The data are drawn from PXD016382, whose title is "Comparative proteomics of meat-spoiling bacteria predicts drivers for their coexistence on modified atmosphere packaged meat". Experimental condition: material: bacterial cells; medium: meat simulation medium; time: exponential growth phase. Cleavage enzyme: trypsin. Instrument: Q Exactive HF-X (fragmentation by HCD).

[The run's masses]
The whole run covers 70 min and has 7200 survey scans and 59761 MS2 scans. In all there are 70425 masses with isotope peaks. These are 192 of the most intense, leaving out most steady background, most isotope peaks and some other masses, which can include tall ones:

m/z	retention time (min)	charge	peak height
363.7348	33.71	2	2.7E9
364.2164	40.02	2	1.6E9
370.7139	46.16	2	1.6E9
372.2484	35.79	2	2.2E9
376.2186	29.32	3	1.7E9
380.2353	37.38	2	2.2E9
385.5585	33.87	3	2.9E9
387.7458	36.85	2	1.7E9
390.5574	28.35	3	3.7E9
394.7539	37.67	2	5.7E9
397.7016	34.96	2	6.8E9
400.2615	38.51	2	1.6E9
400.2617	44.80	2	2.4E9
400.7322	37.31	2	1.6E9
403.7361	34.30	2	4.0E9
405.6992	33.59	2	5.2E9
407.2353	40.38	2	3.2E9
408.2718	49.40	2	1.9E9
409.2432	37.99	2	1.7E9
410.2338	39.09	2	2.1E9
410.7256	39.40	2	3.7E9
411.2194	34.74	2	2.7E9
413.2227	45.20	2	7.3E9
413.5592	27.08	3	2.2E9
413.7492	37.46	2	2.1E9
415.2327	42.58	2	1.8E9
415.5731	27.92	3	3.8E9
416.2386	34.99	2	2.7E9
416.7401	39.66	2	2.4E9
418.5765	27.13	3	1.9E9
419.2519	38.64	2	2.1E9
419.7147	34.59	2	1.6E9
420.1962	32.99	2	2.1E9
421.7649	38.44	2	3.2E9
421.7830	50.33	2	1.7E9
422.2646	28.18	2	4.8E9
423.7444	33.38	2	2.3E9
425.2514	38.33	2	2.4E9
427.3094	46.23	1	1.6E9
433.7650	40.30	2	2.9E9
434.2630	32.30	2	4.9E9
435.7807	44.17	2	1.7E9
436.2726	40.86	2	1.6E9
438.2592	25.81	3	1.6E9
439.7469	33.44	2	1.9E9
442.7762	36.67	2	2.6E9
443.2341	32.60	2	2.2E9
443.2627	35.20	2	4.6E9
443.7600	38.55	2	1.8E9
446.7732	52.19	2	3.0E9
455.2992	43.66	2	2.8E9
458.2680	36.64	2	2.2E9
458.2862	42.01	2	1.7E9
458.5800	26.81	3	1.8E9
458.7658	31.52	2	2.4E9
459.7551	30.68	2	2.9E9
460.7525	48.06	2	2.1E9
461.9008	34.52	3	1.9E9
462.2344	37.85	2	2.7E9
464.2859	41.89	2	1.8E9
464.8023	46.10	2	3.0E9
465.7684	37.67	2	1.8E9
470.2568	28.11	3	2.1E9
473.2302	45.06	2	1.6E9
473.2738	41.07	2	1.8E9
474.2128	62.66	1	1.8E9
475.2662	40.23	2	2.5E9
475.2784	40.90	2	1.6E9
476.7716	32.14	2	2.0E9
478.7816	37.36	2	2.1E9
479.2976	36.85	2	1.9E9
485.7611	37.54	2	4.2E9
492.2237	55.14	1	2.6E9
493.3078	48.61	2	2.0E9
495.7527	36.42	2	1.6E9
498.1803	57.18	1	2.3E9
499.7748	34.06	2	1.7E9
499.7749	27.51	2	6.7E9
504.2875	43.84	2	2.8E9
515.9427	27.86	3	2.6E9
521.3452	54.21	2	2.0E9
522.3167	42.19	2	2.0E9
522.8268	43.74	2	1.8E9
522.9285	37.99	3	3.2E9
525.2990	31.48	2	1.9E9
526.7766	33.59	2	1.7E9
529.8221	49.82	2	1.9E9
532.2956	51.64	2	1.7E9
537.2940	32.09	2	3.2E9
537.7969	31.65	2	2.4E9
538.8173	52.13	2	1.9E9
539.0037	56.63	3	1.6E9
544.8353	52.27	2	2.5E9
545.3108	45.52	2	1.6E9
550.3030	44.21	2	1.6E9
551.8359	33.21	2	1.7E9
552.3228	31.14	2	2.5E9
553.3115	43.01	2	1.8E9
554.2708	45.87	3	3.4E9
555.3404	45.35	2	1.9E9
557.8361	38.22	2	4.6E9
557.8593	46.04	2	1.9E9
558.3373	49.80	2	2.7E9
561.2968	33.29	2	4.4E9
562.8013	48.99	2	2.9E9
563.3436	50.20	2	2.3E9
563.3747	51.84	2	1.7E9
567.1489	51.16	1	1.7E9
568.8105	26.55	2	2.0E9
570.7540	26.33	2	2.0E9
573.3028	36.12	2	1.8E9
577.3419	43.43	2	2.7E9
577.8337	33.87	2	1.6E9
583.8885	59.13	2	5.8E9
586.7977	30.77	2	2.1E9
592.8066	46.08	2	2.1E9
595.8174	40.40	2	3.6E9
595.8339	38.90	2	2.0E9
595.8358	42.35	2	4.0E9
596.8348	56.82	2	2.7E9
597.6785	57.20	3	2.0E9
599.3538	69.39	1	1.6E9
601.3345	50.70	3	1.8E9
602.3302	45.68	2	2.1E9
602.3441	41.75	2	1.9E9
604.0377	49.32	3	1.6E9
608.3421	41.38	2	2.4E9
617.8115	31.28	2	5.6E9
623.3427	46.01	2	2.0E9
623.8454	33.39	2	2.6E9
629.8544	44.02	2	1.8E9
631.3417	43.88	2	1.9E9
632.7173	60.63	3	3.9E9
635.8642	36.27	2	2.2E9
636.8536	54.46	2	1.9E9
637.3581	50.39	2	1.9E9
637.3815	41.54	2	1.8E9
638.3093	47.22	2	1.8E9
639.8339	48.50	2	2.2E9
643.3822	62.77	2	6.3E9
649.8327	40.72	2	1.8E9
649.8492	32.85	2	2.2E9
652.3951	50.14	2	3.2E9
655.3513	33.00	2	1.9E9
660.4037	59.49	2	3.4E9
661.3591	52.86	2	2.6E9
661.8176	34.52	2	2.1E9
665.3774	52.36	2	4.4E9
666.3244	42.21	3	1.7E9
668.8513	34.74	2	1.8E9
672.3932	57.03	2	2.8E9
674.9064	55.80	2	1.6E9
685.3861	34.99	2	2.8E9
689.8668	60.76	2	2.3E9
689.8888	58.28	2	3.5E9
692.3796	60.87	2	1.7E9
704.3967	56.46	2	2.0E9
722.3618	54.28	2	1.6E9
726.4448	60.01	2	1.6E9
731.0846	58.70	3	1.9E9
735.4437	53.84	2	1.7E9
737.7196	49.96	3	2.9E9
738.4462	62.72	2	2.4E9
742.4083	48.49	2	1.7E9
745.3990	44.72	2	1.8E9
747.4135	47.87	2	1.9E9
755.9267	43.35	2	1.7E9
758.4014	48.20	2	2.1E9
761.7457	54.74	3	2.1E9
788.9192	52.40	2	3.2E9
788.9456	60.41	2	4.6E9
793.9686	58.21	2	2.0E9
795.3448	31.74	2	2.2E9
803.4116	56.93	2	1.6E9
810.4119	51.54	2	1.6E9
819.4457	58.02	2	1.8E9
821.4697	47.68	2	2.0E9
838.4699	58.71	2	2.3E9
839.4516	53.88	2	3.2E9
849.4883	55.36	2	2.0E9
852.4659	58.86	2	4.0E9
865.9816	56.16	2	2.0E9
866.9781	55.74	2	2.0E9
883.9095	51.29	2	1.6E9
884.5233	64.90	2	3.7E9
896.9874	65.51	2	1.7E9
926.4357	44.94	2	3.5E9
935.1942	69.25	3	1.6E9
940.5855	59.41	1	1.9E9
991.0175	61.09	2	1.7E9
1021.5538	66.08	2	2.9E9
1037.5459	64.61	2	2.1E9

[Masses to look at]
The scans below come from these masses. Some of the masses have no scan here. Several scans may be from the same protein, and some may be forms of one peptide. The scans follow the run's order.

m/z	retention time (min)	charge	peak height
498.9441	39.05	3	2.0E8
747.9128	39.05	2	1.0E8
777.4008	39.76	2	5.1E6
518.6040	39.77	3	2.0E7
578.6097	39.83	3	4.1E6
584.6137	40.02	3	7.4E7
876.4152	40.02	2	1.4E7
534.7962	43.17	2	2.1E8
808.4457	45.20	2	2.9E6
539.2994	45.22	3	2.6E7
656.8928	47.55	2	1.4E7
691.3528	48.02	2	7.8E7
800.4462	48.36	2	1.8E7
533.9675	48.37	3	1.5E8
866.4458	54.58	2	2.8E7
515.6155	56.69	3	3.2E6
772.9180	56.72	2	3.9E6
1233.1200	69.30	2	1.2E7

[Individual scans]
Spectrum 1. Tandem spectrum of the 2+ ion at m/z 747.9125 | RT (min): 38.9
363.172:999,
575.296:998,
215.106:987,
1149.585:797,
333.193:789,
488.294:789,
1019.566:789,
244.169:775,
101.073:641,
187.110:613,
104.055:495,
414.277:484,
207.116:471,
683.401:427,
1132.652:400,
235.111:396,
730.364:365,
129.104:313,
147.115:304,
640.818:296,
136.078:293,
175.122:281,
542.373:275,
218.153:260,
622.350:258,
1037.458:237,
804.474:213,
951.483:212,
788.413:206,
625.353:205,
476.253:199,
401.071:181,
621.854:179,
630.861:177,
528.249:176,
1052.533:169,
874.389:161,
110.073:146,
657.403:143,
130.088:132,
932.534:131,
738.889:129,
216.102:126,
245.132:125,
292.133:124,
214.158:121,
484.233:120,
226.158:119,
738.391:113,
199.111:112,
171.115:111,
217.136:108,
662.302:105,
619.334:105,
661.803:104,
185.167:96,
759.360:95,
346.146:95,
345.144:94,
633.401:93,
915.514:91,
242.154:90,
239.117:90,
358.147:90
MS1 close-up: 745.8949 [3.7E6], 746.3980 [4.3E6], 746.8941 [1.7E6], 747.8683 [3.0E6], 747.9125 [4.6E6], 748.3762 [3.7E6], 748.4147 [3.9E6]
Assignment: AYQISQFDKPVAK (very strong, 99%)
Source protein: Aspartyl/glutamyl-tRNA(Asn/Gln) amidotransferase subunit B (gatB, A0A1D2LXJ6)
Annotated peaks:
ion	m/z
imm(Q)	101.07
y1-18	129.10
y1-17	130.09
imm(Y)	136.08
y1	147.12
a2	207.12
y2	218.15
b2	235.11
b3-17	346.15
b3	363.17
y4	414.28
b4	476.25
y5	542.37
y11-18^2	621.85
y11-17^2	622.35
y11^2	630.86
y6	657.40
y7	804.47
y8-17	915.51
y8	932.53
y9	1019.57
y10	1132.65
Probable second peptide in the scan: ATDGLYDQFGHDR (2+), giving y1 175.12, b4 345.14, y4 484.23, y6 759.36, y7 874.39, y8 1037.46

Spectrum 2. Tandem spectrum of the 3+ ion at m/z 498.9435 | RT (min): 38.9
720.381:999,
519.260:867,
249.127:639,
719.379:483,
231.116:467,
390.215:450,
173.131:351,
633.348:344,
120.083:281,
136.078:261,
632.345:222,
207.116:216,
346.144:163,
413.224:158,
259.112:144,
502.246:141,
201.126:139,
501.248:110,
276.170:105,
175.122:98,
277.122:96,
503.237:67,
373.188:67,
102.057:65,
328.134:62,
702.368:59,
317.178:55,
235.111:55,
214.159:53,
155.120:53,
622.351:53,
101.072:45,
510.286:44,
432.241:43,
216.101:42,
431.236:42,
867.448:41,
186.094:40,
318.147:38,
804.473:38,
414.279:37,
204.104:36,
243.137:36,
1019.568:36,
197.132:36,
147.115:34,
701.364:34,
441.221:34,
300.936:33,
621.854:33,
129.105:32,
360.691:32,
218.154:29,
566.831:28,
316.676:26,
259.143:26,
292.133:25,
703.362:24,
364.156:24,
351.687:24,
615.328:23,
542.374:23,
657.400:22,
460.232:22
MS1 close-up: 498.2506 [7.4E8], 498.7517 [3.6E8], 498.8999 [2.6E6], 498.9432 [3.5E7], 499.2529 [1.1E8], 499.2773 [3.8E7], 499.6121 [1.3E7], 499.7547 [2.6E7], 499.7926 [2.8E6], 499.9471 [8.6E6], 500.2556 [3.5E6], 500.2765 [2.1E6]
The same neutral mass as scan 1, in a different charge state and at about the same time. The peaks in common include that scan's b2, y1, y2, y4, y5, y6, y7 and y9.
Assignment: AYQISQFDKPVAK (very strong, 99%)
Source protein: Aspartyl/glutamyl-tRNA(Asn/Gln) amidotransferase subunit B (gatB, A0A1D2LXJ6)
Annotated peaks:
ion	m/z
imm(Q)	101.07
imm(F)	120.08
y1-18	129.11
imm(Y)	136.08
y1	147.12
y2-17	201.13
a2	207.12
y2	218.15
b2	235.11
b3-17	346.14
y4	414.28
y9^2	510.29
y5	542.37
y10^2	566.83
y11-18^2	621.85
y11-17^2	622.35
y6	657.40
y7	804.47
y9	1019.57
Probable second peptide in the scan: EFSLENTR (2+), giving y1 175.12, y2 276.17, b2 277.12, b3 364.16, y3 390.22, y4 519.26, y5 632.35, y6 719.38

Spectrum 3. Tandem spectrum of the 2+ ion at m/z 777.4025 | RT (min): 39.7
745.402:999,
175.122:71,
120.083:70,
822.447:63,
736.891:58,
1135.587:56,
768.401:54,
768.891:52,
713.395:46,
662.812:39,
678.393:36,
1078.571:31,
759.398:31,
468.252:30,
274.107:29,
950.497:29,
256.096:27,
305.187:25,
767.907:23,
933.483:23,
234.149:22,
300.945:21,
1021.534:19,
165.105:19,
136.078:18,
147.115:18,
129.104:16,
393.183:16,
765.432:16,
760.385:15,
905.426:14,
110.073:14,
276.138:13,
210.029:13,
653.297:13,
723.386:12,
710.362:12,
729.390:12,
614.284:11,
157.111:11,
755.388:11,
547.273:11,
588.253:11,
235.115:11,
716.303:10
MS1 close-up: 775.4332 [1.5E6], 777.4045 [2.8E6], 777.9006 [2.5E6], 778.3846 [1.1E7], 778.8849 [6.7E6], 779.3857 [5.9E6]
Assignment: RFNEATGETLLM[Oxidation]R (strong, 90%)
Source protein: Aspartyl/glutamyl-tRNA(Asn/Gln) amidotransferase subunit B (gatB, A0A1D2LXJ6)
Annotated peaks:
ion	m/z
imm(F)	120.08
y1	175.12
b4	547.27
prec-17^2	768.89
b8	905.43

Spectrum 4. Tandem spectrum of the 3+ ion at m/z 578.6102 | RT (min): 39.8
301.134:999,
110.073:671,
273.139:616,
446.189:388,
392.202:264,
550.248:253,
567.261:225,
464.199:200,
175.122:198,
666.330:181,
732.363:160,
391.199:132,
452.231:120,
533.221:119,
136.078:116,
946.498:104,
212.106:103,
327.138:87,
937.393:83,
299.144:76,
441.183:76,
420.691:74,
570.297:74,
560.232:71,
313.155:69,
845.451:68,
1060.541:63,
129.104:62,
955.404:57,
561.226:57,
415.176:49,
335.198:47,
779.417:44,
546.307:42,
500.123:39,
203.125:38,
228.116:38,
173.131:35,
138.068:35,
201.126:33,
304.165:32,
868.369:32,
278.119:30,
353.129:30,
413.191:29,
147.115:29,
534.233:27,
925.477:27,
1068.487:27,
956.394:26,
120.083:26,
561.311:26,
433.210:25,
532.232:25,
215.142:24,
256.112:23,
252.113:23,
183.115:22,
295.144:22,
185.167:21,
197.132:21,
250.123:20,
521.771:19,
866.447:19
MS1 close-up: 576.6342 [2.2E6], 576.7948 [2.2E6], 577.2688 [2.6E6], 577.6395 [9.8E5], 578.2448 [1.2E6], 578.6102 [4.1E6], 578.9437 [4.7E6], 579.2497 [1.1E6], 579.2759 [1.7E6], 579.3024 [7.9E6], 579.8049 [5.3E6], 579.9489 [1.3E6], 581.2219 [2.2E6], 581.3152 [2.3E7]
Assignment: LN[Ammonia-loss]HEGNGYSLVDYNR (weak, 55%); alternatively LNHEGN[Ammonia-loss]GYSLVDYNR (very weak, 15%)
Source protein: Aspartyl/glutamyl-tRNA(Asn/Gln) amidotransferase subunit B (gatB, A0A1D2LXJ6), if the peptide is right
Annotated peaks, assuming the first:
ion	m/z
imm(H)	110.07
imm(Y)	136.08
y1	175.12
a2	183.12
y3	452.23
b5	534.23
y4	567.26
y5	666.33
y6	779.42
y7	866.45
b8	868.37
b9-18	937.39
b9	955.40
b10	1068.49

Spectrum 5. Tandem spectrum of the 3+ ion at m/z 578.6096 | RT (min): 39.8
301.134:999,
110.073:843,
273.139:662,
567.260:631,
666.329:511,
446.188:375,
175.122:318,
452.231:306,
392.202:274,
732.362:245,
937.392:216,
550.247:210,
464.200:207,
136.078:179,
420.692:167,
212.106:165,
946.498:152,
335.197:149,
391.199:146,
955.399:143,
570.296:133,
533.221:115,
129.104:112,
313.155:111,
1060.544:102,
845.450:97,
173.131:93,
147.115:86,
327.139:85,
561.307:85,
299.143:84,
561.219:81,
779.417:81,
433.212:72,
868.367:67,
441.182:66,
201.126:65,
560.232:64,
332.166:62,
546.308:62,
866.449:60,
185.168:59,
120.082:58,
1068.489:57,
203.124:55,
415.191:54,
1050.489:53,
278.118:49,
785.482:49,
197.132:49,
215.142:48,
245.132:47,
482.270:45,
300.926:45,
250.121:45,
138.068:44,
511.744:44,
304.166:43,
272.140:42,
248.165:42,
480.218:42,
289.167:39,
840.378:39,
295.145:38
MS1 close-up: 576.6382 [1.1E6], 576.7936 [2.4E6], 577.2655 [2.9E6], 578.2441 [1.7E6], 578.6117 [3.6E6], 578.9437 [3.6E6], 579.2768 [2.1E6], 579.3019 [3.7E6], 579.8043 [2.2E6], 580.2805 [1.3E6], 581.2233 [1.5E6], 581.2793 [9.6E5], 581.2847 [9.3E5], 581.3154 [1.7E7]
Assignment: LN[Ammonia-loss]HEGNGYSLVDYNR (very weak, 35%); alternatively LNHEGN[Ammonia-loss]GYSLVDYNR (very weak, 35%)
Source protein: Aspartyl/glutamyl-tRNA(Asn/Gln) amidotransferase subunit B (gatB, A0A1D2LXJ6), if the peptide is right
Annotated peaks, assuming the first:
ion	m/z
imm(H)	110.07
imm(Y)	136.08
y1	175.12
y2-17	272.14
y2	289.17
y3	452.23
y4	567.26
y5	666.33
y6	779.42
a8	840.38
y7	866.45
b8	868.37
b9-18	937.39
b9	955.40
b10	1068.49

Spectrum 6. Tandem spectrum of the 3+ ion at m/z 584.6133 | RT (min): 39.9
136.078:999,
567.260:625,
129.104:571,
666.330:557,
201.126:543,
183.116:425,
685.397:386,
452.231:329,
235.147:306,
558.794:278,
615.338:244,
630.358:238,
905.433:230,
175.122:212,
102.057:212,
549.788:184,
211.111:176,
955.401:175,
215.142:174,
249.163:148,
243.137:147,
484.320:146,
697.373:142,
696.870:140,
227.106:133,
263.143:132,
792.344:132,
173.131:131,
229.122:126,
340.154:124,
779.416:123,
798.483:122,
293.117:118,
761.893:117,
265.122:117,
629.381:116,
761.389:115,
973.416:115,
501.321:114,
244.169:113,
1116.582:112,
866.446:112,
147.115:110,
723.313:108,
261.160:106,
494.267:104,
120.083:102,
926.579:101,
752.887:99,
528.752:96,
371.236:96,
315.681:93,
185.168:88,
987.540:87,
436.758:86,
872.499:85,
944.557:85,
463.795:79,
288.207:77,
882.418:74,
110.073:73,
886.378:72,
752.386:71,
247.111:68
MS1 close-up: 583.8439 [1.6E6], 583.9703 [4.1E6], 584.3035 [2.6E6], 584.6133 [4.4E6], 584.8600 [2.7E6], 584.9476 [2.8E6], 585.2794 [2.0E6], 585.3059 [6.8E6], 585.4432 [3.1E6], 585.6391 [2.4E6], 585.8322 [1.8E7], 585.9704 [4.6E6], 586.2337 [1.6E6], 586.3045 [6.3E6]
Assignment: LNHEGN[Deamidated]GYSLVDYNR (weak, 60%); alternatively LN[Deamidated]HEGNGYSLVDYNR (very weak, 30%)
Source protein: Aspartyl/glutamyl-tRNA(Asn/Gln) amidotransferase subunit B (gatB, A0A1D2LXJ6)
Annotated peaks, assuming the first:
ion	m/z
imm(E)	102.06
imm(H)	110.07
imm(Y)	136.08
y1	175.12
b2-17	211.11
y3	452.23
y4	567.26
y5	666.33
b7	723.31
y6	779.42
y7	866.45
b8	886.38
b9-18	955.40
b9	973.42

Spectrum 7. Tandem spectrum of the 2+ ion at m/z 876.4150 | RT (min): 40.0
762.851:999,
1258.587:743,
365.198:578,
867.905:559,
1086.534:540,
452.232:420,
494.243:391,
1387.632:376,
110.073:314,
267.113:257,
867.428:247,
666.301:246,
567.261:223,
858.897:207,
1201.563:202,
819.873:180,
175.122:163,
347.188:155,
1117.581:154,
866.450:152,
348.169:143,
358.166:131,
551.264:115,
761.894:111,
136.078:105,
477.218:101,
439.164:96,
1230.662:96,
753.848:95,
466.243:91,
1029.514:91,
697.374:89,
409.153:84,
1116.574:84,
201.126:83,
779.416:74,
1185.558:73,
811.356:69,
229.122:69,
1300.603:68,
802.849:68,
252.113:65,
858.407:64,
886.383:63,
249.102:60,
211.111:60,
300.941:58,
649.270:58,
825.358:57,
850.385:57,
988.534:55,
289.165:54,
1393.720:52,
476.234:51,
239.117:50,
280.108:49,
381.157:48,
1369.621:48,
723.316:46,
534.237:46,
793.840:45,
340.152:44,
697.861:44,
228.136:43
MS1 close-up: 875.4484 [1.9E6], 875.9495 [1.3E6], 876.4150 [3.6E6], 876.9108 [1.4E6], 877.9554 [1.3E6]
Assignment: LNHEGN[Deamidated]GYSLVDYNR (very strong, 99%)
Source protein: Aspartyl/glutamyl-tRNA(Asn/Gln) amidotransferase subunit B (gatB, A0A1D2LXJ6)
Annotated peaks:
ion	m/z
imm(H)	110.07
imm(Y)	136.08
y1	175.12
internal SL	201.13
b2-17	211.11
b2	228.14
internal HE-28	239.12
internal HE-18	249.10
internal NH	252.11
internal HE	267.11
y2	289.17
b3-18	347.19
b3-17	348.17
b3	365.20
internal NHE	381.16
internal HEGN[Deamidated]	439.16
y3	452.23
b4-18	476.23
b4-17	477.22
b4	494.24
b5-17	534.24
b5	551.26
y4	567.26
b6-17	649.27
b7	723.32
y13-18^2	753.85
y13^2	762.85
y6	779.42
y14-17^2	811.36
y14^2	819.87
y7	866.45
prec-17^2	867.91
b8	886.38
y8	1029.51
y9	1086.53
y10	1201.56
y11	1258.59
b12	1300.60
y12-18	1369.62
y12	1387.63

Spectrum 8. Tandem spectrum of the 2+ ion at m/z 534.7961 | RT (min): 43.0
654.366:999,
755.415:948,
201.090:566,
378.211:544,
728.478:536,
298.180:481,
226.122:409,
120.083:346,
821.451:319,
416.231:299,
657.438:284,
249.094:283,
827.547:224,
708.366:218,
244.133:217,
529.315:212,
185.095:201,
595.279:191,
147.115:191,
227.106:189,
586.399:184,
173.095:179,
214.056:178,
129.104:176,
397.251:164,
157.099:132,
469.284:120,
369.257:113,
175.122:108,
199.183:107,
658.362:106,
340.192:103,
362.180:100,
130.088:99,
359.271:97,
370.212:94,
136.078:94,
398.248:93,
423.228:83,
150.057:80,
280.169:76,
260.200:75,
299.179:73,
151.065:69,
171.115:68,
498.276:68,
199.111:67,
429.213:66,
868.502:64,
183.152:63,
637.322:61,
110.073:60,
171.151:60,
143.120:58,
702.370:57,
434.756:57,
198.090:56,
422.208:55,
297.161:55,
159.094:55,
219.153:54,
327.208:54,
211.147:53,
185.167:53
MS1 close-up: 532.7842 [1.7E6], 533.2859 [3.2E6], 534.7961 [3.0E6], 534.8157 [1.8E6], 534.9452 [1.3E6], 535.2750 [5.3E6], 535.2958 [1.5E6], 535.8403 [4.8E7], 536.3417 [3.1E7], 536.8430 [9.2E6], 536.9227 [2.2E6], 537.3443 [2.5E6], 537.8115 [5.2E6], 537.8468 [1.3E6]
Assignment: AEIPELPGSR (very strong, 99%)
Source protein: Aspartyl/glutamyl-tRNA(Asn/Gln) amidotransferase subunit B (gatB, A0A1D2LXJ6)
Annotated peaks:
ion	m/z
a2	173.10
y1	175.12
b2	201.09
internal EIP	340.19
y7^2	378.21
y4	416.23
y8^2	434.76
y5	529.32
y6	658.36
y7	755.42
y8	868.50
Probable second peptide in the scan: TM[Oxidation]IIGDFEK (2+), giving y1 147.12, b2 249.09, b3 362.18, y3 423.23, y5 595.28, y6 708.37, y7 821.45

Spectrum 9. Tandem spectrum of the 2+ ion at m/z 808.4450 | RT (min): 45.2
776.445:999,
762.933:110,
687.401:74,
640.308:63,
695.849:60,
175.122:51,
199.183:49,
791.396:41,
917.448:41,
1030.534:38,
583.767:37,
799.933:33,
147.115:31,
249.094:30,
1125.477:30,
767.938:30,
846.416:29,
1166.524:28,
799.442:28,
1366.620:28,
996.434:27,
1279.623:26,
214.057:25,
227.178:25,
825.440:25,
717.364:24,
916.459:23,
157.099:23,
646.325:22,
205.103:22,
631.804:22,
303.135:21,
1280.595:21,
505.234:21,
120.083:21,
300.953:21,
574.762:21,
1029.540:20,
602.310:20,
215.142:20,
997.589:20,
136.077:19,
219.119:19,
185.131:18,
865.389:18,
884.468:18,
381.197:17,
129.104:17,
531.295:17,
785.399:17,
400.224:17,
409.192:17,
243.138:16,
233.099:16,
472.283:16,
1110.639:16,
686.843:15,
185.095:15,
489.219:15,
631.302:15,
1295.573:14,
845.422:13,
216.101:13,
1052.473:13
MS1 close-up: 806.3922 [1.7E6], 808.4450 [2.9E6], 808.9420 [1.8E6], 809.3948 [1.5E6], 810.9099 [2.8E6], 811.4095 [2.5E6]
Assignment: M[Oxidation]VNQIIVDELNRR (strong, 90%)
Source protein: Aspartyl/glutamyl-tRNA(Asn/Gln) amidotransferase subunit B (gatB, A0A1D2LXJ6)
Annotated peaks:
ion	m/z
y1	175.12
a2	219.12
b4	489.22
y5	687.40
y6-17	785.40
prec-18^2	799.44
prec-17^2	799.93
y7-17	884.47
y9-17	1110.64

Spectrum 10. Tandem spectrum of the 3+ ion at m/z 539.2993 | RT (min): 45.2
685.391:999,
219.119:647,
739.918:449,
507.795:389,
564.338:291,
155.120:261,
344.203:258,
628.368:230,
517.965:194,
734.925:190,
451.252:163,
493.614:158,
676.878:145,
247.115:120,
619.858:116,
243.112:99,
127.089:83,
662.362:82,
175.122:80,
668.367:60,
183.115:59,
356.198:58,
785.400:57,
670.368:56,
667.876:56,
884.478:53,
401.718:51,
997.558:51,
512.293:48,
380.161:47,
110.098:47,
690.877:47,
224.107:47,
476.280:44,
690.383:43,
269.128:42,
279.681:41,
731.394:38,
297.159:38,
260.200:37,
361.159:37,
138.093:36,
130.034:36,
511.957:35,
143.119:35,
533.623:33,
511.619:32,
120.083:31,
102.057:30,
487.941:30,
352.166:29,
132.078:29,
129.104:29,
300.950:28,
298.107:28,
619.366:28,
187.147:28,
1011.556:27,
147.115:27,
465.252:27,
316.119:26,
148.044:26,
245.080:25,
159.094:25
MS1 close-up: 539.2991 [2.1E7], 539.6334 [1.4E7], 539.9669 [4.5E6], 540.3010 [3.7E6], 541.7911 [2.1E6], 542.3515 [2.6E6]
Assignment: M[Oxidation]VNQIIVDELNRR (very strong, 99%)
Source protein: Aspartyl/glutamyl-tRNA(Asn/Gln) amidotransferase subunit B (gatB, A0A1D2LXJ6)
Annotated peaks:
ion	m/z
imm(E)	102.06
y1	175.12
b2-64	183.12
a2	219.12
internal NQ	243.11
internal DE	245.08
b2	247.12
y4^2	279.68
b3-64	297.16
y5^2	344.20
internal NQI	356.20
b3	361.16
y6^2	401.72
y7^2	451.25
y8^2	507.80
prec-64^3	517.97
prec-17^3	533.62
y9^2	564.34
y10-18^2	619.37
y10-17^2	619.86
y10^2	628.37
y5-17	670.37
y11-17^2	676.88
y11^2	685.39
y12^2	734.93
y6-17	785.40
y7-17	884.48
y8-17	997.56

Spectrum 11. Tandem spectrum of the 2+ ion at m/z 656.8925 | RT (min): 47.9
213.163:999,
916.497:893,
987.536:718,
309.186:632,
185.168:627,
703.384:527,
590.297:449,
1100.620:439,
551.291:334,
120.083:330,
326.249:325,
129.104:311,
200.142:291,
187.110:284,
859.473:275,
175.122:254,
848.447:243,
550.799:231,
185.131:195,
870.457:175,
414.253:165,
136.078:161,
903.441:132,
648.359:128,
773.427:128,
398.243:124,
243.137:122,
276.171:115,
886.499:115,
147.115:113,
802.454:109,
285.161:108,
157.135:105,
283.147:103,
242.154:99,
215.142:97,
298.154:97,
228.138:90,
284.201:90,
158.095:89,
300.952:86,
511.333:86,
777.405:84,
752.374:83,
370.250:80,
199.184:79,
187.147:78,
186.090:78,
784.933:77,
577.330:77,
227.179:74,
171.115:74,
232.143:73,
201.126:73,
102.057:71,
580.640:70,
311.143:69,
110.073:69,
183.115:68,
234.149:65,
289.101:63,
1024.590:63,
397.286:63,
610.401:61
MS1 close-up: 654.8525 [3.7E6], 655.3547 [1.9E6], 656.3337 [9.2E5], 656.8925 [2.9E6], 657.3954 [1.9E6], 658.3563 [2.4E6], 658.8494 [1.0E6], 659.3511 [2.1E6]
Assignment: VLLAGGVIGQETR (very strong, 99%)
Source protein: Aspartyl/glutamyl-tRNA(Asn/Gln) amidotransferase subunit B (gatB, A0A1D2LXJ6)
Annotated peaks:
ion	m/z
imm(E)	102.06
internal LA-28	157.14
y1-17	158.10
internal IG	171.12
y1	175.12
internal LA	185.13
a2	185.17
internal GQ	186.09
internal LL-28	199.18
b2	213.16
internal LL	227.18
internal LAG	242.15
y2	276.17
internal AGGV	285.16
b3	326.25
b4	397.29
internal VIGQ	398.24
b6	511.33
y5	590.30
b7	610.40
y6	703.38
y7	802.45
y8	859.47
y9	916.50
y10	987.54
y11	1100.62

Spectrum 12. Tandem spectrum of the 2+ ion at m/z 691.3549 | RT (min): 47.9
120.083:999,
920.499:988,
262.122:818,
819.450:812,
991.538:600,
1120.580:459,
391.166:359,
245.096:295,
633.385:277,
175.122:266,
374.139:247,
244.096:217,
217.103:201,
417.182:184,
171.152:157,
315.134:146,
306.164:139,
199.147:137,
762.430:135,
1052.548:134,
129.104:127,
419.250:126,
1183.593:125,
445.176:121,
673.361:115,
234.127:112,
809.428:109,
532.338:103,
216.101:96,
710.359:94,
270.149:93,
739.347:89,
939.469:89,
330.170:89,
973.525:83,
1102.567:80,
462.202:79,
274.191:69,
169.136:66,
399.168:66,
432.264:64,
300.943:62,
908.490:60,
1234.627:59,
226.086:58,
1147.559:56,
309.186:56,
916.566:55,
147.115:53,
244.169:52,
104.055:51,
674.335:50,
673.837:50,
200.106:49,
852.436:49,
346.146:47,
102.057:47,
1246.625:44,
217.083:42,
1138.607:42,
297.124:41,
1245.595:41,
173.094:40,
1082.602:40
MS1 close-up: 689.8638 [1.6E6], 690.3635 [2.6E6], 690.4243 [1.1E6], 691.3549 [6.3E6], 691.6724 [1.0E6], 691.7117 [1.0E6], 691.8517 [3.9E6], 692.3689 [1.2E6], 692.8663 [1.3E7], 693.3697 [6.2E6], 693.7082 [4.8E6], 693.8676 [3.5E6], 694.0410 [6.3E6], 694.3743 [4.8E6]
Assignment: FNEATGETLLMR (very strong, 99%)
Source protein: Aspartyl/glutamyl-tRNA(Asn/Gln) amidotransferase subunit B (gatB, A0A1D2LXJ6)
Annotated peaks:
ion	m/z
imm(E)	102.06
imm(M)	104.06
imm(F)	120.08
internal AT	173.09
y1	175.12
internal NE-28	216.10
internal NE-18	226.09
a2	234.13
internal NE	244.10
b2-17	245.10
b2	262.12
internal NEA-18	297.12
y2	306.16
internal NEA	315.13
b3-17	374.14
b3	391.17
y3	419.25
b4-17	445.18
b4	462.20
y4	532.34
y5	633.39
y6	762.43
y7	819.45
y8	920.50
y9-18	973.53
y9	991.54
y10-18	1102.57
y10	1120.58
y11	1234.63
Probable second peptide in the scan: VVMGSVVYDGSLR (2+), giving b2 199.15, y4 432.26, y6 710.36, y7 809.43, y8 908.49, y10 1052.55, y11 1183.59

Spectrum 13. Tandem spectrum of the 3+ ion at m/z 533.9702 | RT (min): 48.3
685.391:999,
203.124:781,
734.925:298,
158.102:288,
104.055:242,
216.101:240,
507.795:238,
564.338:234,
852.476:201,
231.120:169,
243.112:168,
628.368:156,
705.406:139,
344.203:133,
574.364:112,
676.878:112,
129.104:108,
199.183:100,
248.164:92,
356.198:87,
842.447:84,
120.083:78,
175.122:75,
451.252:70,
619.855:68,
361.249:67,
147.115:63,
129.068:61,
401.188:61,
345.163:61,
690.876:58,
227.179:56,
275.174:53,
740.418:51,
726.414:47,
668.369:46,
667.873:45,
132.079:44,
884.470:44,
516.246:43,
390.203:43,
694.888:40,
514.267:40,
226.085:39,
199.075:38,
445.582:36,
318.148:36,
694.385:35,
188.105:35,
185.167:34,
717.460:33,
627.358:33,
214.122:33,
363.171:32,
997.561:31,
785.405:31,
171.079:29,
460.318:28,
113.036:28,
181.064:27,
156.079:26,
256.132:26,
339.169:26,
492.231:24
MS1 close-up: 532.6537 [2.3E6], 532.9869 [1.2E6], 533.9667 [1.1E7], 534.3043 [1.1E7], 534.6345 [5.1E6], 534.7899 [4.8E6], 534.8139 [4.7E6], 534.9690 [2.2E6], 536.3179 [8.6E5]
Relative to scan 10, this peptide measures about 15.99 Da lighter. Recurring here: that scan's y1, y5^2, y7^2, y8^2, y9^2, y10^2, y11^2 and y12^2. Moved by the same mass: that scan's b3 to 345.16.
Assignment: MVNQIIVDELNRR (strong, 90%)
Source protein: Aspartyl/glutamyl-tRNA(Asn/Gln) amidotransferase subunit B (gatB, A0A1D2LXJ6)
Annotated peaks:
ion	m/z
imm(M)	104.06
y1	175.12
internal II-28	199.18
a2	203.12
internal VN	214.12
internal II	227.18
b2	231.12
internal NQ	243.11
y5^2	344.20
b3	345.16
internal NQI	356.20
y7^2	451.25
y8^2	507.80
y9^2	564.34
y10-17^2	619.86
y10^2	628.37
y11-17^2	676.88
y11^2	685.39
y12-17^2	726.41
y12^2	734.93
y6-17	785.41
y7-17	884.47
y8-17	997.56
Probable second peptide in the scan: TNFMNVITK (2+), giving y1 147.12, b2 216.10, y2 248.16, y3 361.25, b3 363.17, y4 460.32, y5 574.36, y6 705.41, y7 852.48

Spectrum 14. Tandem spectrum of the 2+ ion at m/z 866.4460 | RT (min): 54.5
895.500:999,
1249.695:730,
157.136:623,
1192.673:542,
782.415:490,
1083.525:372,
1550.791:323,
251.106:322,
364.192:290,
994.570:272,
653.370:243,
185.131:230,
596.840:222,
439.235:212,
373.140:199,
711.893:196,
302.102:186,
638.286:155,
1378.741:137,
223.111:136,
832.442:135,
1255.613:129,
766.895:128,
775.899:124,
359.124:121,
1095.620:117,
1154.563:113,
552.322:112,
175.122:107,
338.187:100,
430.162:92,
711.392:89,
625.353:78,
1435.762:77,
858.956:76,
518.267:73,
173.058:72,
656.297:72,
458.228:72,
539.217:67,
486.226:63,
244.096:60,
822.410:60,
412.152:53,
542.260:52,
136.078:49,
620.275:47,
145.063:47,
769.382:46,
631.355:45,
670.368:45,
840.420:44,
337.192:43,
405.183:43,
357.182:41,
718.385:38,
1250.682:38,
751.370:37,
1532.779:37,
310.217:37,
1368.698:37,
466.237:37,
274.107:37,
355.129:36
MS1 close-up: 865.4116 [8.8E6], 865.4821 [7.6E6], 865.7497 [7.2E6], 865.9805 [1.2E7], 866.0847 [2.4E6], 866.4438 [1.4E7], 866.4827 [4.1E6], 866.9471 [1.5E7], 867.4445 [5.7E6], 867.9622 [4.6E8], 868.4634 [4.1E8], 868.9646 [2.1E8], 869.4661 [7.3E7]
Assignment: SYLLTAPNSDTQFFK (strong, 90%)
Source protein: Uncharacterized protein (BTBSAS_10031, A0A1D2KNQ8)
Annotated peaks:
ion	m/z
imm(Y)	136.08
a2	223.11
b2	251.11
b3	364.19
b6-18	631.36
y5	670.37
y9	1083.53
y10	1154.56
y11	1255.61
y12	1368.70

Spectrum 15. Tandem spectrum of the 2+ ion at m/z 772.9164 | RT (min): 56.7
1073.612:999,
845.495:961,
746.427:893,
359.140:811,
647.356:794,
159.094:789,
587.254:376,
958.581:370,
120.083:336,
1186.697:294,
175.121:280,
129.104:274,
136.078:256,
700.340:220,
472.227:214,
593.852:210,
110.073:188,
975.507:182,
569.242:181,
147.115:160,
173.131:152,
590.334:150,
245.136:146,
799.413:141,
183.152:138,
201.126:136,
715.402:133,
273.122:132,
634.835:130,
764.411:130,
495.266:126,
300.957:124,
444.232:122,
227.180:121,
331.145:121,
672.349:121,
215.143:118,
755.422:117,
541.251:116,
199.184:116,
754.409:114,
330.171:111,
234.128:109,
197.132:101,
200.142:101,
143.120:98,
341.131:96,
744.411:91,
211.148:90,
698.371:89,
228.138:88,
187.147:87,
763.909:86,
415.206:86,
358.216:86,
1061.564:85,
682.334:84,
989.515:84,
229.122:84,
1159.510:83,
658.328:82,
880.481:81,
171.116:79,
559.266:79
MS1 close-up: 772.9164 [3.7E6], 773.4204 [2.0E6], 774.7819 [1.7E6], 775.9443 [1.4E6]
Assignment: N[Deamidated]GWIDIVVGGETKR (very strong, 99%)
Source protein: Aspartyl/glutamyl-tRNA(Asn/Gln) amidotransferase subunit B (gatB, A0A1D2LXJ6)
Annotated peaks:
ion	m/z
imm(W)	159.09
y1	175.12
internal ID-28	201.13
internal ID	229.12
a3	331.15
b3-18	341.13
b3	359.14
internal WID	415.21
a4	444.23
b4	472.23
b5-18	569.24
b5	587.25
y5	590.33
y11^2	593.85
y6	647.36
a6	672.35
b6-18	682.33
b6	700.34
y13^2	715.40
y7	746.43
prec-18^2	763.91
prec-17^2	764.41
b7	799.41
y8	845.50
y9	958.58
y10	1073.61
y11	1186.70

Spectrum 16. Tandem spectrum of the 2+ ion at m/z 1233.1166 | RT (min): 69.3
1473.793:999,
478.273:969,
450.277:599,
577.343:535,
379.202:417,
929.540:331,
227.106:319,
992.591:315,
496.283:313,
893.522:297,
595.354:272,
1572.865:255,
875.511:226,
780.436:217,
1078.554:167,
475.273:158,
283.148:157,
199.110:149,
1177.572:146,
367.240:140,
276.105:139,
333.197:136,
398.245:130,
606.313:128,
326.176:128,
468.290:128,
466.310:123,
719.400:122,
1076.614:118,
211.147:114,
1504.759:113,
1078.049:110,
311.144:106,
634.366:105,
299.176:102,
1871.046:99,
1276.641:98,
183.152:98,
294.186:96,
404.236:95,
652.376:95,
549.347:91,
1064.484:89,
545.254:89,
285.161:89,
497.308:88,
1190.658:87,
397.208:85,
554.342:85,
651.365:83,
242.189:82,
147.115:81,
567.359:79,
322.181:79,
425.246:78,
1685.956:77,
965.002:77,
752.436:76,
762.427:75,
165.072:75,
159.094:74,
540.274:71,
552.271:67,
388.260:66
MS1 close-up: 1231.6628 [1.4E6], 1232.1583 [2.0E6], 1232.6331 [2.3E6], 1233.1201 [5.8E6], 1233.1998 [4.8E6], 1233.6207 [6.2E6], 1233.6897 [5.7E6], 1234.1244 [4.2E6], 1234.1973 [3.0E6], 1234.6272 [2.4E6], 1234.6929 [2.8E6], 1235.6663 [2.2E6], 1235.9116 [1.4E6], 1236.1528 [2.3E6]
Assignment: YFPEPDLVDLVIDDEWMAAVK (strong, 90%)
Source protein: Aspartyl/glutamyl-tRNA(Asn/Gln) amidotransferase subunit B (gatB, A0A1D2LXJ6)
Annotated peaks:
ion	m/z
y1	147.12
imm(W)	159.09
a2	283.15
b2	311.14
y4	388.26
y17^2	965.00
y9	1064.48
y19^2	1078.05
y19^2 13C	1078.55
y10	1177.57
y11	1276.64
y13	1504.76

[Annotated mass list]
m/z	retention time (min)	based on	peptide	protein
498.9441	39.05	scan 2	AYQISQFDKPVAK	gatB
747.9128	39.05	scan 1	AYQISQFDKPVAK	gatB
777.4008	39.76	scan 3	RFNEATGETLLM[Oxidation]R	gatB
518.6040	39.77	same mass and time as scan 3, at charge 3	RFNEATGETLLM[Oxidation]R	gatB
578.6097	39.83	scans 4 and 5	LN[Ammonia-loss]HEGNGYSLVDYNR (uncertain)	gatB, if the peptide is right
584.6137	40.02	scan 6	LNHEGN[Deamidated]GYSLVDYNR (site uncertain)	gatB
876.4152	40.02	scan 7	LNHEGN[Deamidated]GYSLVDYNR	gatB
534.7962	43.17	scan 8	AEIPELPGSR	gatB
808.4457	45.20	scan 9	M[Oxidation]VNQIIVDELNRR	gatB
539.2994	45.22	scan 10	M[Oxidation]VNQIIVDELNRR	gatB
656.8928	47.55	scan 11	VLLAGGVIGQETR	gatB
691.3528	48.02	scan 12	FNEATGETLLMR	gatB
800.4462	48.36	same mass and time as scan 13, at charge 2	MVNQIIVDELNRR	gatB
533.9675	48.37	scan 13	MVNQIIVDELNRR	gatB
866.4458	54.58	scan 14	SYLLTAPNSDTQFFK	Uncharacterized protein (A0A1D2KNQ8)
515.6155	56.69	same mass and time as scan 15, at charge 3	N[Deamidated]GWIDIVVGGETKR	gatB
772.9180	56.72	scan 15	N[Deamidated]GWIDIVVGGETKR	gatB
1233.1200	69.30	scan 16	YFPEPDLVDLVIDDEWMAAVK	gatB

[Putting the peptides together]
- Scans 1, 2, 3, 6, 7, 8, 9, 10, 11, 12, 13, 15 and 16: 9 peptides of Aspartyl/glutamyl-tRNA(Asn/Gln) amidotransferase subunit B (gatB, A0A1D2LXJ6). These scans cover residues 89-115, 130-144, 235-260, 270-300 and 464-476 of its 476 residues. Scans 4 and 5 may belong here too.